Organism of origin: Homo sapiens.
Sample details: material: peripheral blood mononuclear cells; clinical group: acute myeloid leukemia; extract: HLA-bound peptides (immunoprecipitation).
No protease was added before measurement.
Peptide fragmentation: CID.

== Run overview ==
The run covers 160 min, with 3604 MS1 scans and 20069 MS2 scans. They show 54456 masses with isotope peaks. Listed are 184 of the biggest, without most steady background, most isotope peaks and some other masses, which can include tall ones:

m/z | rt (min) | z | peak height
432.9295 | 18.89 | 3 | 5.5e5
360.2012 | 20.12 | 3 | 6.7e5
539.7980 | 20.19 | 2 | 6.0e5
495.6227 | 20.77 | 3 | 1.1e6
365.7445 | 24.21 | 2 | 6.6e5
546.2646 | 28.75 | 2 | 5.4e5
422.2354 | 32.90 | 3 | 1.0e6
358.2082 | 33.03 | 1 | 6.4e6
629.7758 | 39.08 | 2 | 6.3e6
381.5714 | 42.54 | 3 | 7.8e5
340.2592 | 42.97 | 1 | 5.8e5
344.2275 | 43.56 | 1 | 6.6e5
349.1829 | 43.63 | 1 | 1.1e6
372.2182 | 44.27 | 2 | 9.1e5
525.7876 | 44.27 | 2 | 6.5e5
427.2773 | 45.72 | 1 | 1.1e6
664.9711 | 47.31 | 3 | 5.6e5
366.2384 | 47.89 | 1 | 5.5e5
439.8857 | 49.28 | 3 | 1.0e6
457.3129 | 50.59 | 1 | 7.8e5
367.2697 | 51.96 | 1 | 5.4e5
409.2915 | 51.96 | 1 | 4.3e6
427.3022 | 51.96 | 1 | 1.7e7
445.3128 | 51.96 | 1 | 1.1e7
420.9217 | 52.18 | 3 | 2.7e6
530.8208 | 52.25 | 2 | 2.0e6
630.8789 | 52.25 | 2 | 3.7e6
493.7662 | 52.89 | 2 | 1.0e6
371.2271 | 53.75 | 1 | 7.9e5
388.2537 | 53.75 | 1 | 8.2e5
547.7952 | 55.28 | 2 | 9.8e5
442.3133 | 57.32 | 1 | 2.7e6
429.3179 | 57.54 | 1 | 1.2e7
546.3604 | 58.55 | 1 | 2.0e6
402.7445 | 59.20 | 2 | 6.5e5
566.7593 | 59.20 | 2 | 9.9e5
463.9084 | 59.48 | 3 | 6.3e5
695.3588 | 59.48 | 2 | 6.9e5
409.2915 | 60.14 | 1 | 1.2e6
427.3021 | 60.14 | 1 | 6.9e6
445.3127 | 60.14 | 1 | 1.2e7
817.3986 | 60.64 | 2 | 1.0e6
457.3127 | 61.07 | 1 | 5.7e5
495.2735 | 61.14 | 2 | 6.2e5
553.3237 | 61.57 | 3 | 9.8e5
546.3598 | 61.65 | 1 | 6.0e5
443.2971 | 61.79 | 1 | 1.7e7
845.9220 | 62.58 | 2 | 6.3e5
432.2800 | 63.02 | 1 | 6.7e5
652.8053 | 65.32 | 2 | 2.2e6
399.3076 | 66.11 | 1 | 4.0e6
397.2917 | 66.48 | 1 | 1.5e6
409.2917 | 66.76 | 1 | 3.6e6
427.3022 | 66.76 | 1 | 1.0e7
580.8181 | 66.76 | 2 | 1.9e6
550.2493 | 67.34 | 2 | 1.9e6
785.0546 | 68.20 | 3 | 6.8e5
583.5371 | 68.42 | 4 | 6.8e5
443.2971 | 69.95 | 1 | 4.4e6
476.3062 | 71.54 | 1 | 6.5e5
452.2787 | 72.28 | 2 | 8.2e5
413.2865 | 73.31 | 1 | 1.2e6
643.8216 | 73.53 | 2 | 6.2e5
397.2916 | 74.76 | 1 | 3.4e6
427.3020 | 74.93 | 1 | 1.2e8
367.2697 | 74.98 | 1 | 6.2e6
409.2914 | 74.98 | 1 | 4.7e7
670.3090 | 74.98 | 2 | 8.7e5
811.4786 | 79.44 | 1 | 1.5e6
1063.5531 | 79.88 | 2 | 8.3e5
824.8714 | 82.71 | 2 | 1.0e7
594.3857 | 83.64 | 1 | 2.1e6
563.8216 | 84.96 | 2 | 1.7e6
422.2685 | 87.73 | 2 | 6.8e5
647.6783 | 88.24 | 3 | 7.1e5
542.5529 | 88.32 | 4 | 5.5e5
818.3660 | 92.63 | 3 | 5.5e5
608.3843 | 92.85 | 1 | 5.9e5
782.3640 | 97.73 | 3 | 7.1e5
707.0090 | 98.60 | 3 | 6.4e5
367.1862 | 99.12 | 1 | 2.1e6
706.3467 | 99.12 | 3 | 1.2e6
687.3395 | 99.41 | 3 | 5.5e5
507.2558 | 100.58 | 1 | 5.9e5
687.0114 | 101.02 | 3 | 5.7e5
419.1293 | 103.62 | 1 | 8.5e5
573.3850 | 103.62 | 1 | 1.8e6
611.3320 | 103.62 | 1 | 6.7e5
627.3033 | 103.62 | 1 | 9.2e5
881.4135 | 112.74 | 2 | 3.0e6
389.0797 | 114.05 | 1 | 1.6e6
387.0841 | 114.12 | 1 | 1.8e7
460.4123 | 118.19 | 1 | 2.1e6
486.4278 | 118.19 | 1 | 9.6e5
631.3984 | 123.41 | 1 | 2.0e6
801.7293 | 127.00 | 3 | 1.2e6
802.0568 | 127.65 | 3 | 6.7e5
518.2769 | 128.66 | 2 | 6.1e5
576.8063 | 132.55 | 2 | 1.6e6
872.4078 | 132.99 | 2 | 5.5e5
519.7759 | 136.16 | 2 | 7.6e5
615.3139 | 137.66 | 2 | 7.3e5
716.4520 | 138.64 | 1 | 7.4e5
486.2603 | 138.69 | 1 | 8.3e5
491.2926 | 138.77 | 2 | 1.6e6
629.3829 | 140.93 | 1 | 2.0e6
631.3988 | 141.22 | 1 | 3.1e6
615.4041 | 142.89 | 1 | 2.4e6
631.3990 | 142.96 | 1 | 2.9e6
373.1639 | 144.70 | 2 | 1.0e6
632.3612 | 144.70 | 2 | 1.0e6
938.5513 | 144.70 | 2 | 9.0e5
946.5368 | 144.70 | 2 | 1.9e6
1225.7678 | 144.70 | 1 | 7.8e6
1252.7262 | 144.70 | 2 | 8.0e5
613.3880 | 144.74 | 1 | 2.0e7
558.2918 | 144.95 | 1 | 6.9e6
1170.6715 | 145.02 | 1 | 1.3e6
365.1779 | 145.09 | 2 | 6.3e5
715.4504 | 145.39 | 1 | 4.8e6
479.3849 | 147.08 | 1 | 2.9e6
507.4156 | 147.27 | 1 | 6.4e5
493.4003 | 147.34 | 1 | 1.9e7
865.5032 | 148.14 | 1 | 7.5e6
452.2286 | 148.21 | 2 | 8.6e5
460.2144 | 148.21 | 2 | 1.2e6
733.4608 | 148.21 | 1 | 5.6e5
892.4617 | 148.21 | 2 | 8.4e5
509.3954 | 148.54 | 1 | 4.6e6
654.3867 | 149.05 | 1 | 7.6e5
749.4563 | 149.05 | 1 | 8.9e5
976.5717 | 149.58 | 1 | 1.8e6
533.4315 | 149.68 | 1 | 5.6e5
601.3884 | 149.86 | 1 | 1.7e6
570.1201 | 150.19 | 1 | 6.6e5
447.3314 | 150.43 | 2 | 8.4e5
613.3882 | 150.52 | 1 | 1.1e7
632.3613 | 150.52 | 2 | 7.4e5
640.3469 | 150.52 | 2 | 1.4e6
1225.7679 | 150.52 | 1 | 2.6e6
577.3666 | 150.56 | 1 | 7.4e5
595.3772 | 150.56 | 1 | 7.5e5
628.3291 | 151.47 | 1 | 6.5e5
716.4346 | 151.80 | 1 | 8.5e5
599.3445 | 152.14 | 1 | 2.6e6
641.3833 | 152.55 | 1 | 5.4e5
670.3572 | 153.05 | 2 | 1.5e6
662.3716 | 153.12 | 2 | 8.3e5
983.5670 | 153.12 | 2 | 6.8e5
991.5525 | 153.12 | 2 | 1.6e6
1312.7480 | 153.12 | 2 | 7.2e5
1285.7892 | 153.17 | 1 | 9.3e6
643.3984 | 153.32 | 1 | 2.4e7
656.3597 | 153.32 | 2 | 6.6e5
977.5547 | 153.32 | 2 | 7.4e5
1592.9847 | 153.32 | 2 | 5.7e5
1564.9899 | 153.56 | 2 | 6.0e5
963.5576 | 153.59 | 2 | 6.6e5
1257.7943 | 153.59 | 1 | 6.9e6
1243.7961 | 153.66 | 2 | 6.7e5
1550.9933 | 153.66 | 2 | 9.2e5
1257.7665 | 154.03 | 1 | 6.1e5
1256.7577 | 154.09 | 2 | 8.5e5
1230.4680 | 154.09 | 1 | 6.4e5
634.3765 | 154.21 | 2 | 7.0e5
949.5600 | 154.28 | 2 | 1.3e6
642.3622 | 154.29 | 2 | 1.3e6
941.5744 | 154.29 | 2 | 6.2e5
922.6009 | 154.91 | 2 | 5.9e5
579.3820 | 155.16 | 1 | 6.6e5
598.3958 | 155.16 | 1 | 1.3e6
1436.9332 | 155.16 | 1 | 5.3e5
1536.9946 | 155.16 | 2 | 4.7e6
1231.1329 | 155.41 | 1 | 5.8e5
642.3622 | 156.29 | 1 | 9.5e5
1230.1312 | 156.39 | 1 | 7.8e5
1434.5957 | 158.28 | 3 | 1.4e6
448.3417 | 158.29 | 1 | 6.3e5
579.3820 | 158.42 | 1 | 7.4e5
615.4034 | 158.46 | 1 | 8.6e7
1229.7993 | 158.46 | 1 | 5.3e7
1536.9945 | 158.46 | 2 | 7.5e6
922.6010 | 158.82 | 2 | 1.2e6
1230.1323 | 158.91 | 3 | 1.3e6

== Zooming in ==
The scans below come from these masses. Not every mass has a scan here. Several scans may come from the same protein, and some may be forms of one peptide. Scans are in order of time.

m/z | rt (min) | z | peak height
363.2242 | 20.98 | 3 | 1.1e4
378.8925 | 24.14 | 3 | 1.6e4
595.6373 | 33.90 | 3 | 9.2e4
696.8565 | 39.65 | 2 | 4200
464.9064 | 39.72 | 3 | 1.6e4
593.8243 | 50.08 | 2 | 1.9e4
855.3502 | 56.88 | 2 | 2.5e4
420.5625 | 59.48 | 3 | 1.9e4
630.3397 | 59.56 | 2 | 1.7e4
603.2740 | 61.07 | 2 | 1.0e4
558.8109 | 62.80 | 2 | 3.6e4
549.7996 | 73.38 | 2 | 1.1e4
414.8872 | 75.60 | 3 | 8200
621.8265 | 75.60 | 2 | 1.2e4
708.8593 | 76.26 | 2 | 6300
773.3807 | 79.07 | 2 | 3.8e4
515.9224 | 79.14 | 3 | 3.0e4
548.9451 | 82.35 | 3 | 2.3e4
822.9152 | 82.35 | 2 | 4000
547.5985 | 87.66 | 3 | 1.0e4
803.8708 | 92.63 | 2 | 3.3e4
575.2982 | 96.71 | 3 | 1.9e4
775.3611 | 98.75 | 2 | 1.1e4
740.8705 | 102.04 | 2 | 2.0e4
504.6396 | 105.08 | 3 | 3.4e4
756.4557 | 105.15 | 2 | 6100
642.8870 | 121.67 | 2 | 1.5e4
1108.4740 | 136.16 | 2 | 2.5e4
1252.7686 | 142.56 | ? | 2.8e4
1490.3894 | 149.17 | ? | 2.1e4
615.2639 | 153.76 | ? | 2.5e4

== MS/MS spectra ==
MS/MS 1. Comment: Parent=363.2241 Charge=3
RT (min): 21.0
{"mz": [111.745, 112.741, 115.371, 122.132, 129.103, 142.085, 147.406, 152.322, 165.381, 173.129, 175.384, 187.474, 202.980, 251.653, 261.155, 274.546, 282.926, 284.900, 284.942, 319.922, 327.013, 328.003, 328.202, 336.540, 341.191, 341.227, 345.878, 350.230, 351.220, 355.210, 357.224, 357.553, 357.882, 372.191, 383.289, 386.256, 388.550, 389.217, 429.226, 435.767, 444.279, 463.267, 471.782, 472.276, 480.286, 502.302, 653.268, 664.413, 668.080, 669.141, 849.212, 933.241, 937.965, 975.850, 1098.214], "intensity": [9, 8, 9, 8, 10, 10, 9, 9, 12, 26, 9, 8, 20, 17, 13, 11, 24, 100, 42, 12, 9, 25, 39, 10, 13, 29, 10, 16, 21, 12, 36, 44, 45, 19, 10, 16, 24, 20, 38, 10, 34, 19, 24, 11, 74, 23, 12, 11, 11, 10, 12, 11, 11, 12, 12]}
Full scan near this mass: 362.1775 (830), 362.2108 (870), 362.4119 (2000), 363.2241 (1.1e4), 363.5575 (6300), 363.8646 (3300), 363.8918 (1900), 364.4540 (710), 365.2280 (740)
Assignments: 129.103 y1-H2O; 173.129 a2; 251.653 y4++; 261.155 y2; 341.227 b6-H2O++; 350.230 b6++; 357.224 b3; 357.553 precursor-NH3+++; 372.191 y3-NH3; 389.217 y3; 435.767 y7-NH3++; 444.279 y7++; 502.302 y4
Top candidate: SIRTKLQNK
Confidence in the match: 0.98

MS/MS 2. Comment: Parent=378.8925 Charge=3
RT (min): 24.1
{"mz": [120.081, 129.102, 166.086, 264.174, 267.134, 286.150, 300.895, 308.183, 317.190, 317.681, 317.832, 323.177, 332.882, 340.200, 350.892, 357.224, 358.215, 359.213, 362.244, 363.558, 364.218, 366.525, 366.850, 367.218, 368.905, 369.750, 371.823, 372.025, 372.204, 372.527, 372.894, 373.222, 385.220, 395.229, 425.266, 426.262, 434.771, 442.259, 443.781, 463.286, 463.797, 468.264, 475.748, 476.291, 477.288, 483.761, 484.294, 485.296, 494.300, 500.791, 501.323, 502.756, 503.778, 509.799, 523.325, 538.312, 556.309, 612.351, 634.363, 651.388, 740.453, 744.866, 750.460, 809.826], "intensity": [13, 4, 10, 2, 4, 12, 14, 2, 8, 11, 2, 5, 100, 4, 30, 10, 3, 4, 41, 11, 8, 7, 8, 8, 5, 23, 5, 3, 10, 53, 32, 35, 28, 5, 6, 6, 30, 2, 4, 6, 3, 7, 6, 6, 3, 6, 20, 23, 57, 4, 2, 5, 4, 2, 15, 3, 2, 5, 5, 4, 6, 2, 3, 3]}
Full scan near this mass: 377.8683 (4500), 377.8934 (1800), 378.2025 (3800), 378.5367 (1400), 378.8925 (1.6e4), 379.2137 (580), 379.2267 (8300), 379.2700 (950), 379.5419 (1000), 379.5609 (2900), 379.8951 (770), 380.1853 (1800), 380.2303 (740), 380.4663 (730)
Assignments: 120.081 immonium F; 166.086 y1; 267.134 y2; 286.150 b2; 317.190 y5-H2O++; 317.681 y5-NH3++; 357.224 a3; 367.218 y6-NH3++; 372.894 precursor-H2O+++; 373.222 precursor-NH3+++; 385.220 b3; 395.229 y3; 425.266 y7++; 426.262 b7-NH3++; 434.771 b7++; 476.291 b8-H2O++; 484.294 b4; 485.296 b8++; 523.325 y4; 612.351 b5; 634.363 y5-NH3; 651.388 y5; 740.453 b6; 750.460 y6
Top candidate: REVVQKKTF
Confidence in the match: 0.99

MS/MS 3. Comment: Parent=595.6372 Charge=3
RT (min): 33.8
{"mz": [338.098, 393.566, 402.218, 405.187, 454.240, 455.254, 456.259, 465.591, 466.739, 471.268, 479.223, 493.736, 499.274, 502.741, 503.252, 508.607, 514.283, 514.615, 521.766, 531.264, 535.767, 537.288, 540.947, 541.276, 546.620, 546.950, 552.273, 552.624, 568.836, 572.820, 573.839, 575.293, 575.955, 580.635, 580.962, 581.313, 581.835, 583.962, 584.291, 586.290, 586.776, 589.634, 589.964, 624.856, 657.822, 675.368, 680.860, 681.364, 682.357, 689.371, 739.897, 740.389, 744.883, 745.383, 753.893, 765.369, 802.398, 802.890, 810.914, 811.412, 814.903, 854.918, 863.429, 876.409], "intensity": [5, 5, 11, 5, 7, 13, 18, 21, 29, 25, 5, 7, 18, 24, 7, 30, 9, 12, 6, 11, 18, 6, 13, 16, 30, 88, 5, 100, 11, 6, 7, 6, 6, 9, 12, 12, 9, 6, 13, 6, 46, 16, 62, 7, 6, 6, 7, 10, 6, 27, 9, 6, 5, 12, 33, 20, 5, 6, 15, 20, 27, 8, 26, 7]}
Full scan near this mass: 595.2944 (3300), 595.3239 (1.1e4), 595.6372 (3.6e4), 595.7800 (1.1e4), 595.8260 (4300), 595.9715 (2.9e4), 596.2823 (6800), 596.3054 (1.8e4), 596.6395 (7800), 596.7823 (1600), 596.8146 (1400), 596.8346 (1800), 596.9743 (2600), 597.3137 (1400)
Assignments: 454.240 b4-NH3; 455.254 b8++; 471.268 b4; 552.273 y9++; 589.634 precursor-H2O+++; 589.964 precursor-NH3+++; 624.856 b11-NH3++; 657.822 y11++; 682.357 b6; 689.371 b12-NH3++; 753.893 b13-NH3++; 765.369 y13++; 810.914 b14-NH3++; 811.412 b14-NH3++ 13C; 814.903 y14++; 876.409 y7
Top candidate: RVTNPNARLRSEENE
Confidence in the match: 0.90

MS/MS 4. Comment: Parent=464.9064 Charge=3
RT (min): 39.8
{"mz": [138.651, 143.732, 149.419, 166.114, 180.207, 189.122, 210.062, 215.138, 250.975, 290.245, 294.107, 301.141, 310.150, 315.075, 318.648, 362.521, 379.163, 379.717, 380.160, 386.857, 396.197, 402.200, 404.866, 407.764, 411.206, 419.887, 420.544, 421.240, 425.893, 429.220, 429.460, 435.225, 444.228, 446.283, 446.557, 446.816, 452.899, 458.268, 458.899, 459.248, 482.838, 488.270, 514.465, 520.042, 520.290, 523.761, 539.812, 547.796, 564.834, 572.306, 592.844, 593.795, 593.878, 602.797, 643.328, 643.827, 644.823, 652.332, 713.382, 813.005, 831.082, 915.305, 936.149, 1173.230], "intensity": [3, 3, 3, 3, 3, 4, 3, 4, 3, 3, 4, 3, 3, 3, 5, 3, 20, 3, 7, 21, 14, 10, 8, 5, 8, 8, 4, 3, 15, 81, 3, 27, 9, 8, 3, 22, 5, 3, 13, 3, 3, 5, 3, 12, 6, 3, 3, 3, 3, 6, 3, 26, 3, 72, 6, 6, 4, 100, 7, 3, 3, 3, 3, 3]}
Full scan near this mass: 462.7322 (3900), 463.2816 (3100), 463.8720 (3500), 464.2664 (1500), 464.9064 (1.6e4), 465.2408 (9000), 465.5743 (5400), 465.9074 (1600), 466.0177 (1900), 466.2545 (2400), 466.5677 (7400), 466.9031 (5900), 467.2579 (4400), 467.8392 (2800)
Assignments: 189.122 y2; 318.648 b6++; 402.200 b8-H2O++; 411.206 b8++; 444.228 y9-NH3++; 458.899 precursor-H2O+++; 488.270 y10++; 523.761 b10++; 572.306 y6; 593.795 b12-H2O++; 602.797 b12++; 643.328 b13-H2O++; 643.827 b13-H2O++ 13C; 652.332 b13++
Top candidate: GM[+15.9949]RGAFGKPQGTVA
Confidence in the match: 0.90

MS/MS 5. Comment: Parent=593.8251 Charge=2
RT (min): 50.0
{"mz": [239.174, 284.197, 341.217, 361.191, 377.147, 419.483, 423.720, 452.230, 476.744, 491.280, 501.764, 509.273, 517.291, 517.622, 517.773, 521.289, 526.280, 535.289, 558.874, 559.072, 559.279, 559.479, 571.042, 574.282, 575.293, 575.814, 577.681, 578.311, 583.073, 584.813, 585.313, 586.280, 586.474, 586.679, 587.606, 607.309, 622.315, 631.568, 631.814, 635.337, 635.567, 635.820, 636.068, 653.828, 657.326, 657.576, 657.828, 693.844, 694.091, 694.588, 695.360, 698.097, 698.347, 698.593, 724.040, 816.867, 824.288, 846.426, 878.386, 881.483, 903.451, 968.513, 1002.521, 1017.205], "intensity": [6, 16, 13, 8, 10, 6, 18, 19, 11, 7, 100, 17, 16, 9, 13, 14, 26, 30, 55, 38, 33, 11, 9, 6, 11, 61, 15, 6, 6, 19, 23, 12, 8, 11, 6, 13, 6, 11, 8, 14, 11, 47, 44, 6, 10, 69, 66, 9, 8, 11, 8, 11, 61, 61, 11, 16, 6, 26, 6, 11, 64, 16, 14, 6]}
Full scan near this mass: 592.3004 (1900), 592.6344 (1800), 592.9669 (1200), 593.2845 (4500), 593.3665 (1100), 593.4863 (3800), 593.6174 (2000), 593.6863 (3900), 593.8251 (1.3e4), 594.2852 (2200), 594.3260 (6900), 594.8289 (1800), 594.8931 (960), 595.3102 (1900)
Assignments: 284.197 b3; 341.217 b4; 423.720 y9++; 452.230 y10++; 491.280 y5; 501.764 y11++; 526.280 b12-H2O++; 535.289 b12++; 578.311 y6; 584.813 precursor-H2O++; 585.313 precursor-NH3++; 635.337 y7; 846.426 y9; 881.483 b10; 903.451 y10; 968.513 b11; 1002.521 y11
Top candidate: ALVGPNGSGKSTV
Confidence in the match: 0.99

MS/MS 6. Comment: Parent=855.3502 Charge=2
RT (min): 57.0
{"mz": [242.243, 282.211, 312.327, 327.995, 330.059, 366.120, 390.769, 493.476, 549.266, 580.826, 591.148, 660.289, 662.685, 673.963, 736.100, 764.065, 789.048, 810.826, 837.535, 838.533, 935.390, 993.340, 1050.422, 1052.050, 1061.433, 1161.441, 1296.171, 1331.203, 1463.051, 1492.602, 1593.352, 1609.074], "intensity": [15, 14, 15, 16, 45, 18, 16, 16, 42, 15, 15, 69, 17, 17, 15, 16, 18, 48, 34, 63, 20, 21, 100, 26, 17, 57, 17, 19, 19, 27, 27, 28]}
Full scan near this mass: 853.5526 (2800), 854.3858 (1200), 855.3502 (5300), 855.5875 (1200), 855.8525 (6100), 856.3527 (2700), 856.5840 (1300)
Assignments: 549.266 b5; 660.289 y6; 810.826 b15++; 935.390 b9; 993.340 y9; 1050.422 b10; 1161.441 y11; 1492.602 b14
Top candidate: AGYKEPACDDPDTEQA
Confidence in the match: 0.90

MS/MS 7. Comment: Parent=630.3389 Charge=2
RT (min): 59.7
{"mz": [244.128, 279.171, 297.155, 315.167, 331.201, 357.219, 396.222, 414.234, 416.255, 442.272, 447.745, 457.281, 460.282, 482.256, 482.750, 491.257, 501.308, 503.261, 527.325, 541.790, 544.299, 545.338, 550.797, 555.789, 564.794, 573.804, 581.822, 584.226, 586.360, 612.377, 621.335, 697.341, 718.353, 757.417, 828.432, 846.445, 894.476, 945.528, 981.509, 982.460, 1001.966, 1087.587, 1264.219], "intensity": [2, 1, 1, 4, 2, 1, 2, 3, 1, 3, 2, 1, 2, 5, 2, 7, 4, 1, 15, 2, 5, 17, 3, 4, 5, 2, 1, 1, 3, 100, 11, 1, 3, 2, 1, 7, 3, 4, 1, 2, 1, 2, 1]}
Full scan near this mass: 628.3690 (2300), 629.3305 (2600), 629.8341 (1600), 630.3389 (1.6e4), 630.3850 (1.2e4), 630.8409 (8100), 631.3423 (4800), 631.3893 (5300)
Assignments: 244.128 b3; 279.171 y2; 297.155 b4-H2O; 315.167 b4; 396.222 b5-H2O; 414.234 b5; 447.745 b10++; 482.256 b11-H2O++; 482.750 b11-NH3++; 491.257 b11++; 503.261 y4; 544.299 y11++; 555.789 b12-H2O++; 564.794 b12++; 621.335 precursor-H2O++; 718.353 y7; 757.417 b9; 828.432 y8-H2O; 846.445 y8; 894.476 b10; 945.528 y9; 981.509 b11; 1087.587 y11
Top candidate: TAAAVKSGAHSFI
Confidence in the match: 0.99

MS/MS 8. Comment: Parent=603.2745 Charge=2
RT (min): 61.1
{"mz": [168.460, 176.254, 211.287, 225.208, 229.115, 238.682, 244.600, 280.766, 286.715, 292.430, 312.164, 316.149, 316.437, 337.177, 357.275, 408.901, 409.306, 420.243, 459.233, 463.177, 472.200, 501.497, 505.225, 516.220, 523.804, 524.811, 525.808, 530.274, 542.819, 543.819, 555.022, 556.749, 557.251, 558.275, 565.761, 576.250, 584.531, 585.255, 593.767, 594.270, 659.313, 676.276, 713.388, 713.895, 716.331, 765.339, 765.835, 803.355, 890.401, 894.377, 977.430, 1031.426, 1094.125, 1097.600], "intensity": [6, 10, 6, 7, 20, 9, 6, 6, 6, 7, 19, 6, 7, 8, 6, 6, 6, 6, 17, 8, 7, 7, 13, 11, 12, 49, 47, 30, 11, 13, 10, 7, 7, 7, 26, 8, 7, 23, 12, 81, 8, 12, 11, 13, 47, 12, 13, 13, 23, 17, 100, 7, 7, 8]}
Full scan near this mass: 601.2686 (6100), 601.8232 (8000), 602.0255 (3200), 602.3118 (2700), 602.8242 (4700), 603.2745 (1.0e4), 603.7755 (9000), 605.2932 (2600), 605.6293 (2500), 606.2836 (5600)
Assignments: 229.115 b2; 312.164 y3; 316.149 b3; 459.233 y4; 472.200 b5-H2O; 516.220 b10++; 530.274 y5; 556.749 b11-H2O++; 557.251 b11-H2O++ 13C; 565.761 b11++; 594.270 precursor-H2O++; 659.313 y6; 676.276 b7; 716.331 y7; 803.355 y8; 890.401 y9; 894.377 b9; 977.430 y10; 1031.426 b10
Top candidate: VESSSGEAFHVG
Confidence in the match: 0.99

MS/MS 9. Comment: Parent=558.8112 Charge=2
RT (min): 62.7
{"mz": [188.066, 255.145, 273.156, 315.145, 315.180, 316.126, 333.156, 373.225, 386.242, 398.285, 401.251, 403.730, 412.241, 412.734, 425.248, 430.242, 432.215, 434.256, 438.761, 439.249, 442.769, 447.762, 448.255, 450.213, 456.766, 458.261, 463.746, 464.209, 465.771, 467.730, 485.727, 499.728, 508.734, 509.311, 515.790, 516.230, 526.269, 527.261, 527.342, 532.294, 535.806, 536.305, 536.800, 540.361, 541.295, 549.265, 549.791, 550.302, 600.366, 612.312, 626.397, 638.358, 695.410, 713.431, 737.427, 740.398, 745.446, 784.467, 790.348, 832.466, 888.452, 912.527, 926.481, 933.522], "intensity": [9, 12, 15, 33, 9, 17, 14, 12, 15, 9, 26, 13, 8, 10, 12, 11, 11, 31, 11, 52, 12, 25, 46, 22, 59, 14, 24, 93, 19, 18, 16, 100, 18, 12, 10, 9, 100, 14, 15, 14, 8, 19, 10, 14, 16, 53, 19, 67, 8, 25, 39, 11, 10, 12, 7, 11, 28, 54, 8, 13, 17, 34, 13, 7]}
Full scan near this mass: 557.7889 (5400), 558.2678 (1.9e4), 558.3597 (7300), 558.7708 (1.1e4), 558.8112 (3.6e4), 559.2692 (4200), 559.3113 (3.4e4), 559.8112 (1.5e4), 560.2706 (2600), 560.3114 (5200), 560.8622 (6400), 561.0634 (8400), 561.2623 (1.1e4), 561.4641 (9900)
Assignments: 315.145 y2-H2O; 316.126 y2-NH3; 333.156 y2; 398.285 b3; 447.762 b8-H2O++; 448.255 b8-NH3++; 456.766 b8++; 550.302 precursor-NH3++; 626.397 b5; 713.431 b6; 784.467 b7; 912.527 b8
Top candidate: RIKEVSAQW
Confidence in the match: 0.99

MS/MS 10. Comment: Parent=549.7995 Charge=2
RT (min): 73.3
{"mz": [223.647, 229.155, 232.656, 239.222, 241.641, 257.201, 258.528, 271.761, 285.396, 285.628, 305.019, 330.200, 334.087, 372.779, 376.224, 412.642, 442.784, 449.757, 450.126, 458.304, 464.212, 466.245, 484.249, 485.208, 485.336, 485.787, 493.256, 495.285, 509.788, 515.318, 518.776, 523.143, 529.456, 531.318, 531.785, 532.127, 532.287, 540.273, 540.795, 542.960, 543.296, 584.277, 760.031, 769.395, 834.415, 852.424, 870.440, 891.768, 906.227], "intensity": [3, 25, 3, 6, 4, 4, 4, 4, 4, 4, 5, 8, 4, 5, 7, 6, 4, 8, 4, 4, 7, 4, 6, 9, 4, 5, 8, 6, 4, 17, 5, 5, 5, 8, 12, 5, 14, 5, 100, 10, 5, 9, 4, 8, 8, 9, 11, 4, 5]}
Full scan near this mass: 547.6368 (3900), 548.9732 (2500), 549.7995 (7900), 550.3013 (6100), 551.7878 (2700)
Assignments: 229.155 y2; 330.200 y3; 376.224 y7++; 449.757 y8++; 484.249 b9++; 485.208 b4; 515.318 y5; 540.795 precursor-H2O++; 584.277 b5; 769.395 b7; 852.424 b8-H2O; 870.440 b8
Top candidate: EAFHVGKTPI
Confidence in the match: 0.99

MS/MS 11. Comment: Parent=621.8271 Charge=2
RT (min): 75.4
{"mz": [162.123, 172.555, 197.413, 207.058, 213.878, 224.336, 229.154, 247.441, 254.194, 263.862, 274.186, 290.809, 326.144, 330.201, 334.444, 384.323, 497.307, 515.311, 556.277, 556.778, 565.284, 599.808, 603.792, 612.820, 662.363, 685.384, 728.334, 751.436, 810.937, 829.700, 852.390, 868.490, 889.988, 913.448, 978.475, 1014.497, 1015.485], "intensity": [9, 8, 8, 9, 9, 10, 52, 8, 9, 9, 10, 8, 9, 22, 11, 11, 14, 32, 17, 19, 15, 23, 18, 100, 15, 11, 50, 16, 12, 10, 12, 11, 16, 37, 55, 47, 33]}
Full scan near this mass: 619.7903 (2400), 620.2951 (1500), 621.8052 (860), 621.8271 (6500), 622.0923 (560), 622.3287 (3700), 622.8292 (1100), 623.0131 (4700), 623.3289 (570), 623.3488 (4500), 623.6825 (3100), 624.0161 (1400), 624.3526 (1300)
Against scan 10, the neutral mass is about 144.06 Da heavier. Shared peaks include scan 10's y2, y3 and y5. Moved by the same mass, divided by the ion's charge: scan 10's b5 to 728.334 (b7 here), b7 to 913.448 (b9 here), b8 to 1014.497 (b10 here), b9++ to 556.277 (b11++ here).
Assignments: 229.154 y2; 330.201 y3; 497.307 y5-H2O; 515.311 y5; 556.277 b11++; 556.778 b11++ 13C; 612.820 precursor-H2O++; 728.334 b7; 751.436 y7; 913.448 b9; 1014.497 b10
Top candidate: SGEAFHVGKTPI
Confidence in the match: 0.90

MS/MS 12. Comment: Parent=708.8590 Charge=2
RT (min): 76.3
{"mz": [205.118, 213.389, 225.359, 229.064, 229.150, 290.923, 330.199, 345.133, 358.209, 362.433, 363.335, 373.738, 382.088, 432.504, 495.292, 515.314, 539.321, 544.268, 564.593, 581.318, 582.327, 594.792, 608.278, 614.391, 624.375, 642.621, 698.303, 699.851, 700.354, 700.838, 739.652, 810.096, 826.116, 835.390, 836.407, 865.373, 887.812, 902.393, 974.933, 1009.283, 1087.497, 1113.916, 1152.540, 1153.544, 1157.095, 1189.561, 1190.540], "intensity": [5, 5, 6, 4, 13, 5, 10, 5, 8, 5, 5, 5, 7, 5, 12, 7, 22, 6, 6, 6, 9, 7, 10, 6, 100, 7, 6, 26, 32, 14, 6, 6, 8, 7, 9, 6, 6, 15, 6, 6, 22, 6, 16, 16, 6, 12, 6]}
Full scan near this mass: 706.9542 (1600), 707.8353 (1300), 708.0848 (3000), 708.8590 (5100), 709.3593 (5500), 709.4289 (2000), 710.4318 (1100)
Relative to scan 11, the neutral mass is about 174.06 Da heavier. The peaks in common include that scan's y2, y3 and y5. Shifted by that mass: that scan's b7 to 902.393 (b9 here), b9 to 1087.497 (b11 here).
Assignments: 229.150 y2; 330.199 y3; 515.314 y5; 544.268 b11++; 594.792 b12++; 614.391 y6; 699.851 precursor-H2O++; 700.354 precursor-NH3++; 902.393 b9; 1087.497 b11
Top candidate: SSSGEAFHVGKTPI
Confidence in the match: 0.90

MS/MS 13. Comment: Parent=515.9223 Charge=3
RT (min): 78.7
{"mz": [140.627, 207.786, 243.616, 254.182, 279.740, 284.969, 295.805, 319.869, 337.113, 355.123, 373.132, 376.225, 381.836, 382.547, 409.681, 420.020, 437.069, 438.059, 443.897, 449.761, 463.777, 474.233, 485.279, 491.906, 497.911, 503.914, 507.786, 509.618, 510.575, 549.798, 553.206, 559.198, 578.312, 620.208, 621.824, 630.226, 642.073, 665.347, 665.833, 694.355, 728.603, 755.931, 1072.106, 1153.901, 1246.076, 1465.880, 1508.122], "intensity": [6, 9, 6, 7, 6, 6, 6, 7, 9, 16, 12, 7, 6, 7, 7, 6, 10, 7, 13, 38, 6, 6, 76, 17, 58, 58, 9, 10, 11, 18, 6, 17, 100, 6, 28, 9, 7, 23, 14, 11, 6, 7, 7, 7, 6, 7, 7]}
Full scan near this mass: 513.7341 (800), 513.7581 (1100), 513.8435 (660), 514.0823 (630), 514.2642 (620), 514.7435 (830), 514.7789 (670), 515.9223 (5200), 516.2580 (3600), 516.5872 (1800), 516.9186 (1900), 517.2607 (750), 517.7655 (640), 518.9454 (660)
Assignments: 373.132 b4-H2O; 376.225 y7++; 443.897 y13+++; 449.761 y8++; 485.279 y9++; 549.798 y10++; 559.198 b6-H2O; 578.312 y11++; 621.824 y12++; 630.226 b7-H2O; 665.347 y13++
Top candidate: ESSSGEAFHVGKTPI
Confidence in the match: 0.99

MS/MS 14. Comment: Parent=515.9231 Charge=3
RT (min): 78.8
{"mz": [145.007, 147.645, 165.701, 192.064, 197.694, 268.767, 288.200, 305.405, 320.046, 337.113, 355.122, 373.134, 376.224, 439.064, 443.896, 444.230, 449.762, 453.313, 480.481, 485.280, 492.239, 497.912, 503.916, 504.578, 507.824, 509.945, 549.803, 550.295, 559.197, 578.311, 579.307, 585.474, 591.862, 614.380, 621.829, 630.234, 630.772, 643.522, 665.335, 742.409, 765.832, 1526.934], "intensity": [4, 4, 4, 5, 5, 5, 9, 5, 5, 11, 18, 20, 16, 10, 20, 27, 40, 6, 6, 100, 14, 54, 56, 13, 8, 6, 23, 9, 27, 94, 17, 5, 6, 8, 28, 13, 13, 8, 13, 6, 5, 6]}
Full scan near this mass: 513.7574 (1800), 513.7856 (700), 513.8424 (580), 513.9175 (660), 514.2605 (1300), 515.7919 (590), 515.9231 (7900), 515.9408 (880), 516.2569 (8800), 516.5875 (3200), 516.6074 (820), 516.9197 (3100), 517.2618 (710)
The same precursor as scan 13 and at about the same time. Shared peaks include scan 13's y7++, y8++, y9++, y10++, y11++, y12++, y13++ and y13+++.
Assignments: 373.134 b4-H2O; 376.224 y7++; 443.896 y13+++; 444.230 y13+++ 13C; 449.762 y8++; 485.280 y9++; 549.803 y10++; 559.197 b6-H2O; 578.311 y11++; 614.380 y6; 621.829 y12++; 630.234 b7-H2O; 665.335 y13++
Top candidate: ESSSGEAFHVGKTPI
Confidence in the match: 0.99

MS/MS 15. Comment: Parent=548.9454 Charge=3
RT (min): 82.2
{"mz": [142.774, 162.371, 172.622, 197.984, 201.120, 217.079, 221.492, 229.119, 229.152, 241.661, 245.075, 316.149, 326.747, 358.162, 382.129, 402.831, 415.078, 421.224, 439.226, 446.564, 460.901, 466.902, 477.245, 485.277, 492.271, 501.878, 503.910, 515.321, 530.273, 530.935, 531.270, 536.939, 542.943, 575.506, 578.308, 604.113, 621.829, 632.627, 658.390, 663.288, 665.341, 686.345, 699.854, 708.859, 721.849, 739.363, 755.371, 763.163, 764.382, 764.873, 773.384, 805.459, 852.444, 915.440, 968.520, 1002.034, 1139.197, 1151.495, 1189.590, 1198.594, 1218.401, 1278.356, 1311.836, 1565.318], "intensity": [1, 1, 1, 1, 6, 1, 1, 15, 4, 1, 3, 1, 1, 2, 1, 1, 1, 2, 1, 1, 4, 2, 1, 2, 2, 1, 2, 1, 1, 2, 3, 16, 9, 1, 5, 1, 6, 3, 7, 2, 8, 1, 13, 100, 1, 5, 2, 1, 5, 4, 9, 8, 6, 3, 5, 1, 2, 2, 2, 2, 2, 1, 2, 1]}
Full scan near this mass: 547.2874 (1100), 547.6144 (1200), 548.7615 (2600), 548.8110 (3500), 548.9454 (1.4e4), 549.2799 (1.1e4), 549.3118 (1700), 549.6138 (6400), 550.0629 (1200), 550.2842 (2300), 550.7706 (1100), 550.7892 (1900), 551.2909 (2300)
Relative to scan 14, the neutral mass is about 99.07 Da heavier. Shared peaks include scan 14's y9++, y11++, y12++ and y13++.
Assignments: 201.120 a2; 229.119 b2; 229.152 y2; 316.149 b3; 485.277 y9++; 515.321 y5; 542.943 precursor-H2O+++; 578.308 y11++; 621.829 y12++; 665.341 y13++; 699.854 y14-H2O++; 708.859 y14++; 764.382 y15-H2O++; 764.873 y15-NH3++; 773.384 y15++
Top candidate: VESSSGEAFHVGKTPI
Confidence in the match: 0.99

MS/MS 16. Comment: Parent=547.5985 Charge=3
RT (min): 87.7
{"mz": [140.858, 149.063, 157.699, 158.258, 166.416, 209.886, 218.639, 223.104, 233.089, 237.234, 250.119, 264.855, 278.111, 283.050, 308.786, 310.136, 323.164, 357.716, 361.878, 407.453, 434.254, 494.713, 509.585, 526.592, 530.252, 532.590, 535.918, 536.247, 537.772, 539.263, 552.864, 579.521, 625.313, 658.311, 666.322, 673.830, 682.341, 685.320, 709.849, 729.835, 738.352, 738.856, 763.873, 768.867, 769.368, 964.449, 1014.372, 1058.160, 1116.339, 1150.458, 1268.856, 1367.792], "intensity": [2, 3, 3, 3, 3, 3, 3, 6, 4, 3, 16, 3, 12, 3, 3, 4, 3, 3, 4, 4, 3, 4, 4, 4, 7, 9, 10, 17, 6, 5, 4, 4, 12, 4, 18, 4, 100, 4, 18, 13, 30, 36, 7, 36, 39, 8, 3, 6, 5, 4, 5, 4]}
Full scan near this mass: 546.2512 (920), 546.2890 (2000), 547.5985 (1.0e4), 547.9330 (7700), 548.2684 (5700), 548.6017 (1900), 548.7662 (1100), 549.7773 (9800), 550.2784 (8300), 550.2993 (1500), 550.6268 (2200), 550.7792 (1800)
Assignments: 250.119 a2; 278.111 b2; 310.136 y3; 509.585 y14+++; 666.322 b12++; 673.830 y13-NH3++; 682.341 y13++; 729.835 b14-NH3++; 738.352 b14++; 738.856 b14++ 13C; 763.873 y14++
Top candidate: NYKTTPPVLDSDGSF
Confidence in the match: 0.35

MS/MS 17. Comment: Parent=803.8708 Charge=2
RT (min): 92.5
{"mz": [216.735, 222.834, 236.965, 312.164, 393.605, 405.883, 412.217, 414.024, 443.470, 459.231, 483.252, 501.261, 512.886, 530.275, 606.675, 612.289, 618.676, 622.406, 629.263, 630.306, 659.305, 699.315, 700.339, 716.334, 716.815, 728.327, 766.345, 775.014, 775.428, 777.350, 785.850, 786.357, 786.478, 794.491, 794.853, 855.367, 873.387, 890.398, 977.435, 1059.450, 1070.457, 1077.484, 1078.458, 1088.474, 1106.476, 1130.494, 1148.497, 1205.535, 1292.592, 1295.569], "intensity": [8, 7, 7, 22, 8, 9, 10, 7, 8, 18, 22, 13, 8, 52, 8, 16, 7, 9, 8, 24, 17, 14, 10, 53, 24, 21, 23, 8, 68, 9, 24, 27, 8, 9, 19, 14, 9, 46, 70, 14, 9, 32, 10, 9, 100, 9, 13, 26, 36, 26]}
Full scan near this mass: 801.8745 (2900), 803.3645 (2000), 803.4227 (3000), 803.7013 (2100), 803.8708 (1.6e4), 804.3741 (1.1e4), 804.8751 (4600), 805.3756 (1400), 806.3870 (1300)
Against scan 8, this peptide measures about 401.19 Da heavier. Shared peaks include that scan's y3, y4, y5, y6, y7, y9 and y10. Moved by the same mass, divided by the ion's charge: scan 8's b2 to 630.306 (b7 here), b7 to 1077.484 (b12 here), b9 to 1295.569 (b14 here), b10++ to 716.815 (b15++ here), b11++ to 766.345 (b16++ here).
Assignments: 312.164 y3; 459.231 y4; 483.252 b6-H2O; 501.261 b6; 530.275 y5; 612.289 b7-H2O; 630.306 b7; 659.305 y6; 699.315 b8-H2O; 716.334 y7; 716.815 b15++; 766.345 b16++; 786.357 b9-H2O; 794.853 precursor-H2O++; 873.387 b10-H2O; 890.398 y9; 977.435 y10; 1059.450 b12-H2O; 1077.484 b12; 1088.474 y11-H2O; 1106.476 y11; 1130.494 b13-H2O; 1148.497 b13; 1205.535 y12; 1292.592 y13; 1295.569 b14
Top candidate: SGVASVESSSGEAFHVG
Confidence in the match: 0.99

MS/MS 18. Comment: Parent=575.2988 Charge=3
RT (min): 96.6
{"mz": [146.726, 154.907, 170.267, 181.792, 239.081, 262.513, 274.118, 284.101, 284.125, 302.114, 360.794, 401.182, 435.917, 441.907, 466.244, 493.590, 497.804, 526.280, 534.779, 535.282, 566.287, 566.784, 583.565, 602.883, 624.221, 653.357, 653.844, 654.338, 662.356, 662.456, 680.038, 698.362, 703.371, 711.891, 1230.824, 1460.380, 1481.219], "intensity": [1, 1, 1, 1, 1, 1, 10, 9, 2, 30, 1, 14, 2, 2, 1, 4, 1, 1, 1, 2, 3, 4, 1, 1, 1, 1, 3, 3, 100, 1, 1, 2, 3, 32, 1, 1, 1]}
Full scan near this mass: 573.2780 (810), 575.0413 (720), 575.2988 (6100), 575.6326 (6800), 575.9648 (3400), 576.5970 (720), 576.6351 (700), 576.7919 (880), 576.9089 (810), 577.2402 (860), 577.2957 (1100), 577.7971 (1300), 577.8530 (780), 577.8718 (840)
Assignments: 274.118 a2; 284.101 b2-H2O; 302.114 b2; 401.182 b3; 441.907 y11+++; 653.357 y11-H2O++; 653.844 y11-NH3++; 662.356 y11++; 703.371 y12-NH3++; 711.891 y12++
Top candidate: WDVPNLETLHQMLK
Confidence in the match: 0.60

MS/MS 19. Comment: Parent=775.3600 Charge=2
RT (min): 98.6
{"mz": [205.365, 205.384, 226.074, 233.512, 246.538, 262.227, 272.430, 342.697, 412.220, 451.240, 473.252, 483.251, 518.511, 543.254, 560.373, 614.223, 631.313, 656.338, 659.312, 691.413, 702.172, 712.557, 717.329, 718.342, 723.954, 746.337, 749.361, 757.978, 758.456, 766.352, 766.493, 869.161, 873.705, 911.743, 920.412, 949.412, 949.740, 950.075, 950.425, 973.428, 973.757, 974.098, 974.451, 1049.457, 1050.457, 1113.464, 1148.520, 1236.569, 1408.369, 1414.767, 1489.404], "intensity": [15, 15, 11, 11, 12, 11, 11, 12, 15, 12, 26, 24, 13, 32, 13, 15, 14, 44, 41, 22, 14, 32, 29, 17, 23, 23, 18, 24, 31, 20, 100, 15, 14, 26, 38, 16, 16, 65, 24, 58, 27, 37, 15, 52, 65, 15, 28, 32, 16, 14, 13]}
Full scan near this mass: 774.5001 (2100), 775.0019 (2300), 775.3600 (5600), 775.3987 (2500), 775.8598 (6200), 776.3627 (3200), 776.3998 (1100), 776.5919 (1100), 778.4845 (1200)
Against scan 17, the neutral mass is about 57.02 Da lighter. Shared peaks include that scan's b13. Moved by the same mass: scan 17's y5 to 473.252 (y4 here), y7 to 659.312 (y6 here), y10 to 920.412 (y9 here), y11 to 1049.457 (y10 here).
Assignments: 473.252 y4; 483.251 b6-H2O; 659.312 y6; 717.329 b8; 746.337 y7; 766.352 precursor-H2O++; 920.412 y9; 1049.457 y10; 1050.457 y10 13C; 1148.520 b13
Top candidate: SGVASVESSSGEAFHV
Confidence in the match: 0.90

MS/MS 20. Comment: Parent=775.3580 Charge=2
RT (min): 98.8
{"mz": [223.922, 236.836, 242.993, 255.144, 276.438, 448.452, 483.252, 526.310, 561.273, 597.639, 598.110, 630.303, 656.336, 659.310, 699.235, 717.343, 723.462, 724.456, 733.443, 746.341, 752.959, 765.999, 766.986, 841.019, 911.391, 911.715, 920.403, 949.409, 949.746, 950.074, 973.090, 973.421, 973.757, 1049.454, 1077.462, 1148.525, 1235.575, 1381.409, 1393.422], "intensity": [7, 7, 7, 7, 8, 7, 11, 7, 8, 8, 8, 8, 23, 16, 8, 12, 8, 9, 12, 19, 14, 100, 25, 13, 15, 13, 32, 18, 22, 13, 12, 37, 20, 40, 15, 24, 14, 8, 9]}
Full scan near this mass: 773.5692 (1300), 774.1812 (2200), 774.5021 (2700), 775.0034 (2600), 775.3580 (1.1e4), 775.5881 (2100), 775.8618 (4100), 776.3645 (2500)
The same precursor as scan 19 and at about the same time. Recurring here: scan 19's b8, y6, y7, y9 and y10.
Assignments: 255.144 y2; 483.252 b6-H2O; 630.303 b7; 659.310 y6; 717.343 b8; 746.341 y7; 920.403 y9; 1049.454 y10; 1077.462 b12; 1148.525 y11
Top candidate: SGVASVESSSGEAFHV
Confidence in the match: 0.99

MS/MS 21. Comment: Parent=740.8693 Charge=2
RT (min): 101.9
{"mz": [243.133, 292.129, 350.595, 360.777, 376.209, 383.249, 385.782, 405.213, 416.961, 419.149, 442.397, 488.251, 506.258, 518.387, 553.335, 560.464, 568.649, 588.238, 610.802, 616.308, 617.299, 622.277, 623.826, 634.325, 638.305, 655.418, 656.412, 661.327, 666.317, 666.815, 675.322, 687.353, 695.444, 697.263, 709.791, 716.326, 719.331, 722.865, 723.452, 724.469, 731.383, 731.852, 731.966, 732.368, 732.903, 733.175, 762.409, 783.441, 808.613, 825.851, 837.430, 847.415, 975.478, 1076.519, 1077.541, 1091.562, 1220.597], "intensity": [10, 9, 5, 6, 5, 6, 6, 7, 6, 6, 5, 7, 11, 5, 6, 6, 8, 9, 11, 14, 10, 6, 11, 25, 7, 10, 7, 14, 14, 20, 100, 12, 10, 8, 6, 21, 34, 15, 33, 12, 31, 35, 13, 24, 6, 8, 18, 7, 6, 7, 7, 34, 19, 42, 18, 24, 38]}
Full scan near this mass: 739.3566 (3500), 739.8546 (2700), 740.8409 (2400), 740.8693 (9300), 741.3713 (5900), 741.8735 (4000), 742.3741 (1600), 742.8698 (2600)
Assignments: 243.133 y2-H2O; 292.129 b3; 405.213 b4; 488.251 y8++; 506.258 b5; 610.802 b11++; 616.308 b6-H2O; 617.299 b6-NH3; 622.277 y5; 623.826 y11++; 634.325 b6; 666.317 b12-H2O++; 666.815 b12-NH3++; 675.322 b12++; 719.331 y6; 731.852 precursor-H2O++; 732.368 precursor-NH3++; 762.409 b7; 847.415 y7; 975.478 y8; 1076.519 y9; 1091.562 b10; 1220.597 b11
Top candidate: AYGLTQKPTMEEI
Confidence in the match: 0.99

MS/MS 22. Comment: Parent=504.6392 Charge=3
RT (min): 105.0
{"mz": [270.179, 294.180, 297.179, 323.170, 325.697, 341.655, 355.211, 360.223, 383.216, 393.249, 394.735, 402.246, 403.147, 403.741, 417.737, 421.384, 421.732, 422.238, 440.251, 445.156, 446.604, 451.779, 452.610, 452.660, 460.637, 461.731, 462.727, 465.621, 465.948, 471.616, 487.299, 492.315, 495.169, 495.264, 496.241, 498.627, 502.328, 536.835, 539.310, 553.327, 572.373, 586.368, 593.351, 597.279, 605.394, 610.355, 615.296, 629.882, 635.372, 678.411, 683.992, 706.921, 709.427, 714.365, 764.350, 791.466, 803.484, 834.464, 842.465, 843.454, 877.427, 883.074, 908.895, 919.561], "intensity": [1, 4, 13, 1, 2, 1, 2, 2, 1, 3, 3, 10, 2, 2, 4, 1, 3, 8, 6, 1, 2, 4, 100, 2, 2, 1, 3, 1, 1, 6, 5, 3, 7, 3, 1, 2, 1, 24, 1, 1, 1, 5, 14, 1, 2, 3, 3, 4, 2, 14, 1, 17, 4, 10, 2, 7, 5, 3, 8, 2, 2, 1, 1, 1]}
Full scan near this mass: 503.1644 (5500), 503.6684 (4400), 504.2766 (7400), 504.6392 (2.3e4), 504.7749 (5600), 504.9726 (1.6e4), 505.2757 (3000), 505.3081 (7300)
Assignments: 270.179 int VVA; 297.179 y5++; 323.170 b4-H2O; 383.216 y3; 402.246 y7++; 422.238 b5-H2O; 440.251 b5; 451.779 y8++; 452.610 y13+++; 471.616 y14+++; 487.299 y9++; 536.835 y10++; 586.368 y11++; 593.351 y5; 610.355 b7; 629.882 y12++; 678.411 y13++; 706.921 y14++; 709.427 b8; 803.484 y7; 919.561 b10
Top candidate: VGPSVVAVPLPLHRA
Confidence in the match: 0.99

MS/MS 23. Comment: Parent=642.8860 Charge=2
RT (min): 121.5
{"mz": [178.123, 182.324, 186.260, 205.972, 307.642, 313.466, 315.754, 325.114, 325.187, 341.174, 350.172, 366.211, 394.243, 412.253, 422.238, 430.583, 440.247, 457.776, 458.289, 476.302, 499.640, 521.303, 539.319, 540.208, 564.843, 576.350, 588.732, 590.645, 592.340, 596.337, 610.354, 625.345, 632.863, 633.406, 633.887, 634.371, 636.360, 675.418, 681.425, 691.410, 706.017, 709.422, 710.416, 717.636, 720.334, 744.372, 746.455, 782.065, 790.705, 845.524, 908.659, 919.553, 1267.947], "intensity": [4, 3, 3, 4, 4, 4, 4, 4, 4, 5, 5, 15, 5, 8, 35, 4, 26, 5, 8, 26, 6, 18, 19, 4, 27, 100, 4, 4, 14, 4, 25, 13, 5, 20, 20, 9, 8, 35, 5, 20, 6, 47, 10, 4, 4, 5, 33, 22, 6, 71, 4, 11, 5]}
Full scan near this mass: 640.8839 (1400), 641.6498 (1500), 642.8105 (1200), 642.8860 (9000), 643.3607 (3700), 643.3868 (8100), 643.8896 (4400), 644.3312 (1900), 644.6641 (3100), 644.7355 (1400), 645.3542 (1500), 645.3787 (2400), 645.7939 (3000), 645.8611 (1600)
Compared with scan 22, the neutral mass is about 227.14 Da lighter. The peaks in common include scan 22's b5, b7, b8 and b10. Moved by the same mass, divided by the ion's charge: scan 22's y5 to 366.211 (y3 here), y7 to 576.350 (y5 here), y13++ to 564.843 (y11++ here).
Assignments: 366.211 y3; 412.253 a5; 422.238 b5-H2O; 440.247 b5; 521.303 b6-H2O; 539.319 b6; 564.843 y11++; 576.350 y5; 592.340 b7-H2O; 610.354 b7; 633.887 precursor-H2O++; 634.371 precursor-NH3++; 675.418 y6; 681.425 a8; 691.410 b8-H2O; 709.422 b8; 746.455 y7; 845.524 y8; 919.553 b10
Top candidate: VGPSVVAVPLPLH
Confidence in the match: 0.99

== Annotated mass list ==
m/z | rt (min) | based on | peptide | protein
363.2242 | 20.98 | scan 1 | SIRTKLQNK | RPL10
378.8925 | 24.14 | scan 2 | REVVQKKTF | SPTB
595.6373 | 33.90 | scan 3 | RVTNPNARLRSEENE | RPL32
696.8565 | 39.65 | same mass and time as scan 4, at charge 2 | GM[+15.9949]RGAFGKPQGTVA | RPL10 (or a close relative)
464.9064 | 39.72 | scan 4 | GM[+15.9949]RGAFGKPQGTVA | RPL10 (or a close relative)
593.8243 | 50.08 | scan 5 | ALVGPNGSGKSTV | TAP1 (or a close relative)
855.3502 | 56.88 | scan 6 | AGYKEPACDDPDTEQA | AHSG of Bos taurus, a contaminant
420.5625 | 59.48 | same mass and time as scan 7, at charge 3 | TAAAVKSGAHSFI | TAP1
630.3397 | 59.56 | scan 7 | TAAAVKSGAHSFI | TAP1
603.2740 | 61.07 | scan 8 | VESSSGEAFHVG | AHSG of Bos taurus, a contaminant
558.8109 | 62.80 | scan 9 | RIKEVSAQW | SPTB
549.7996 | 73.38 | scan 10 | EAFHVGKTPI | AHSG of Bos taurus, a contaminant
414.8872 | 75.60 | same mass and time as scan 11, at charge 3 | SGEAFHVGKTPI | AHSG of Bos taurus, a contaminant
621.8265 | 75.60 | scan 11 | SGEAFHVGKTPI | AHSG of Bos taurus, a contaminant
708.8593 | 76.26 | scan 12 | SSSGEAFHVGKTPI | AHSG of Bos taurus, a contaminant
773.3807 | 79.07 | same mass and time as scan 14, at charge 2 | ESSSGEAFHVGKTPI | AHSG of Bos taurus, a contaminant
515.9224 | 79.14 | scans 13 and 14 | ESSSGEAFHVGKTPI | AHSG of Bos taurus, a contaminant
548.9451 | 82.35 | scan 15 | VESSSGEAFHVGKTPI | AHSG of Bos taurus, a contaminant
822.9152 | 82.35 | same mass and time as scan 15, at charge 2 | VESSSGEAFHVGKTPI | AHSG of Bos taurus, a contaminant
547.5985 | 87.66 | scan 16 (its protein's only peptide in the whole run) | NYKTTPPVLDSDGSF (only a guess) | Immunoglobulin gamma-1 heavy chain (P0DOX5) (or a close relative), if the peptide is right (rests on one peptide)
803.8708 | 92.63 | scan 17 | SGVASVESSSGEAFHVG | AHSG of Bos taurus, a contaminant
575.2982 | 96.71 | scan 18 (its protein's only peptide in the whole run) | WDVPNLETLHQMLK (uncertain) | KIFC2, if the peptide is right (rests on one peptide)
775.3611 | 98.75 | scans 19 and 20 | SGVASVESSSGEAFHV | AHSG of Bos taurus, a contaminant
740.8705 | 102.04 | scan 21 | AYGLTQKPTMEEI | TAP1
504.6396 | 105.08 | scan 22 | VGPSVVAVPLPLHRA | AHSG of Bos taurus, a contaminant
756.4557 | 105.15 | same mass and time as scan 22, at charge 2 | VGPSVVAVPLPLHRA | AHSG of Bos taurus, a contaminant
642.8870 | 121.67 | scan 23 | VGPSVVAVPLPLH | AHSG of Bos taurus, a contaminant
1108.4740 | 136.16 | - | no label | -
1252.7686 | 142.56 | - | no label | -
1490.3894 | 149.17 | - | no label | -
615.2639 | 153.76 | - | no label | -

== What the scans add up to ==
- Scans 1 and 4: 2 peptides of Large ribosomal subunit protein uL16 (RPL10, P27635). These scans cover residues 114-127 and 137-145 of its 214 residues. 1 of the peptides could also come from a close relative.
- Scans 2 and 9: 2 peptides of Spectrin beta chain, erythrocytic (SPTB, P11277). These scans cover residues 52-60 and 717-725 of its 2137 residues.
- Scans 5, 7 and 21: 3 peptides of Antigen peptide transporter 1 (TAP1, Q03518). These scans cover residues 535-547 and 600-625 of its 748 residues. 1 of the peptides could also come from a close relative.
- Scans 6, 8, 10, 11, 12, 13, 14, 15, 17, 19, 20, 22 and 23: 11 peptides of Alpha-2-HS-glycoprotein (AHSG, P12763, Bos taurus), a common contaminant. These scans cover residues 25-40, 293-307 and 316-336 of its 359 residues.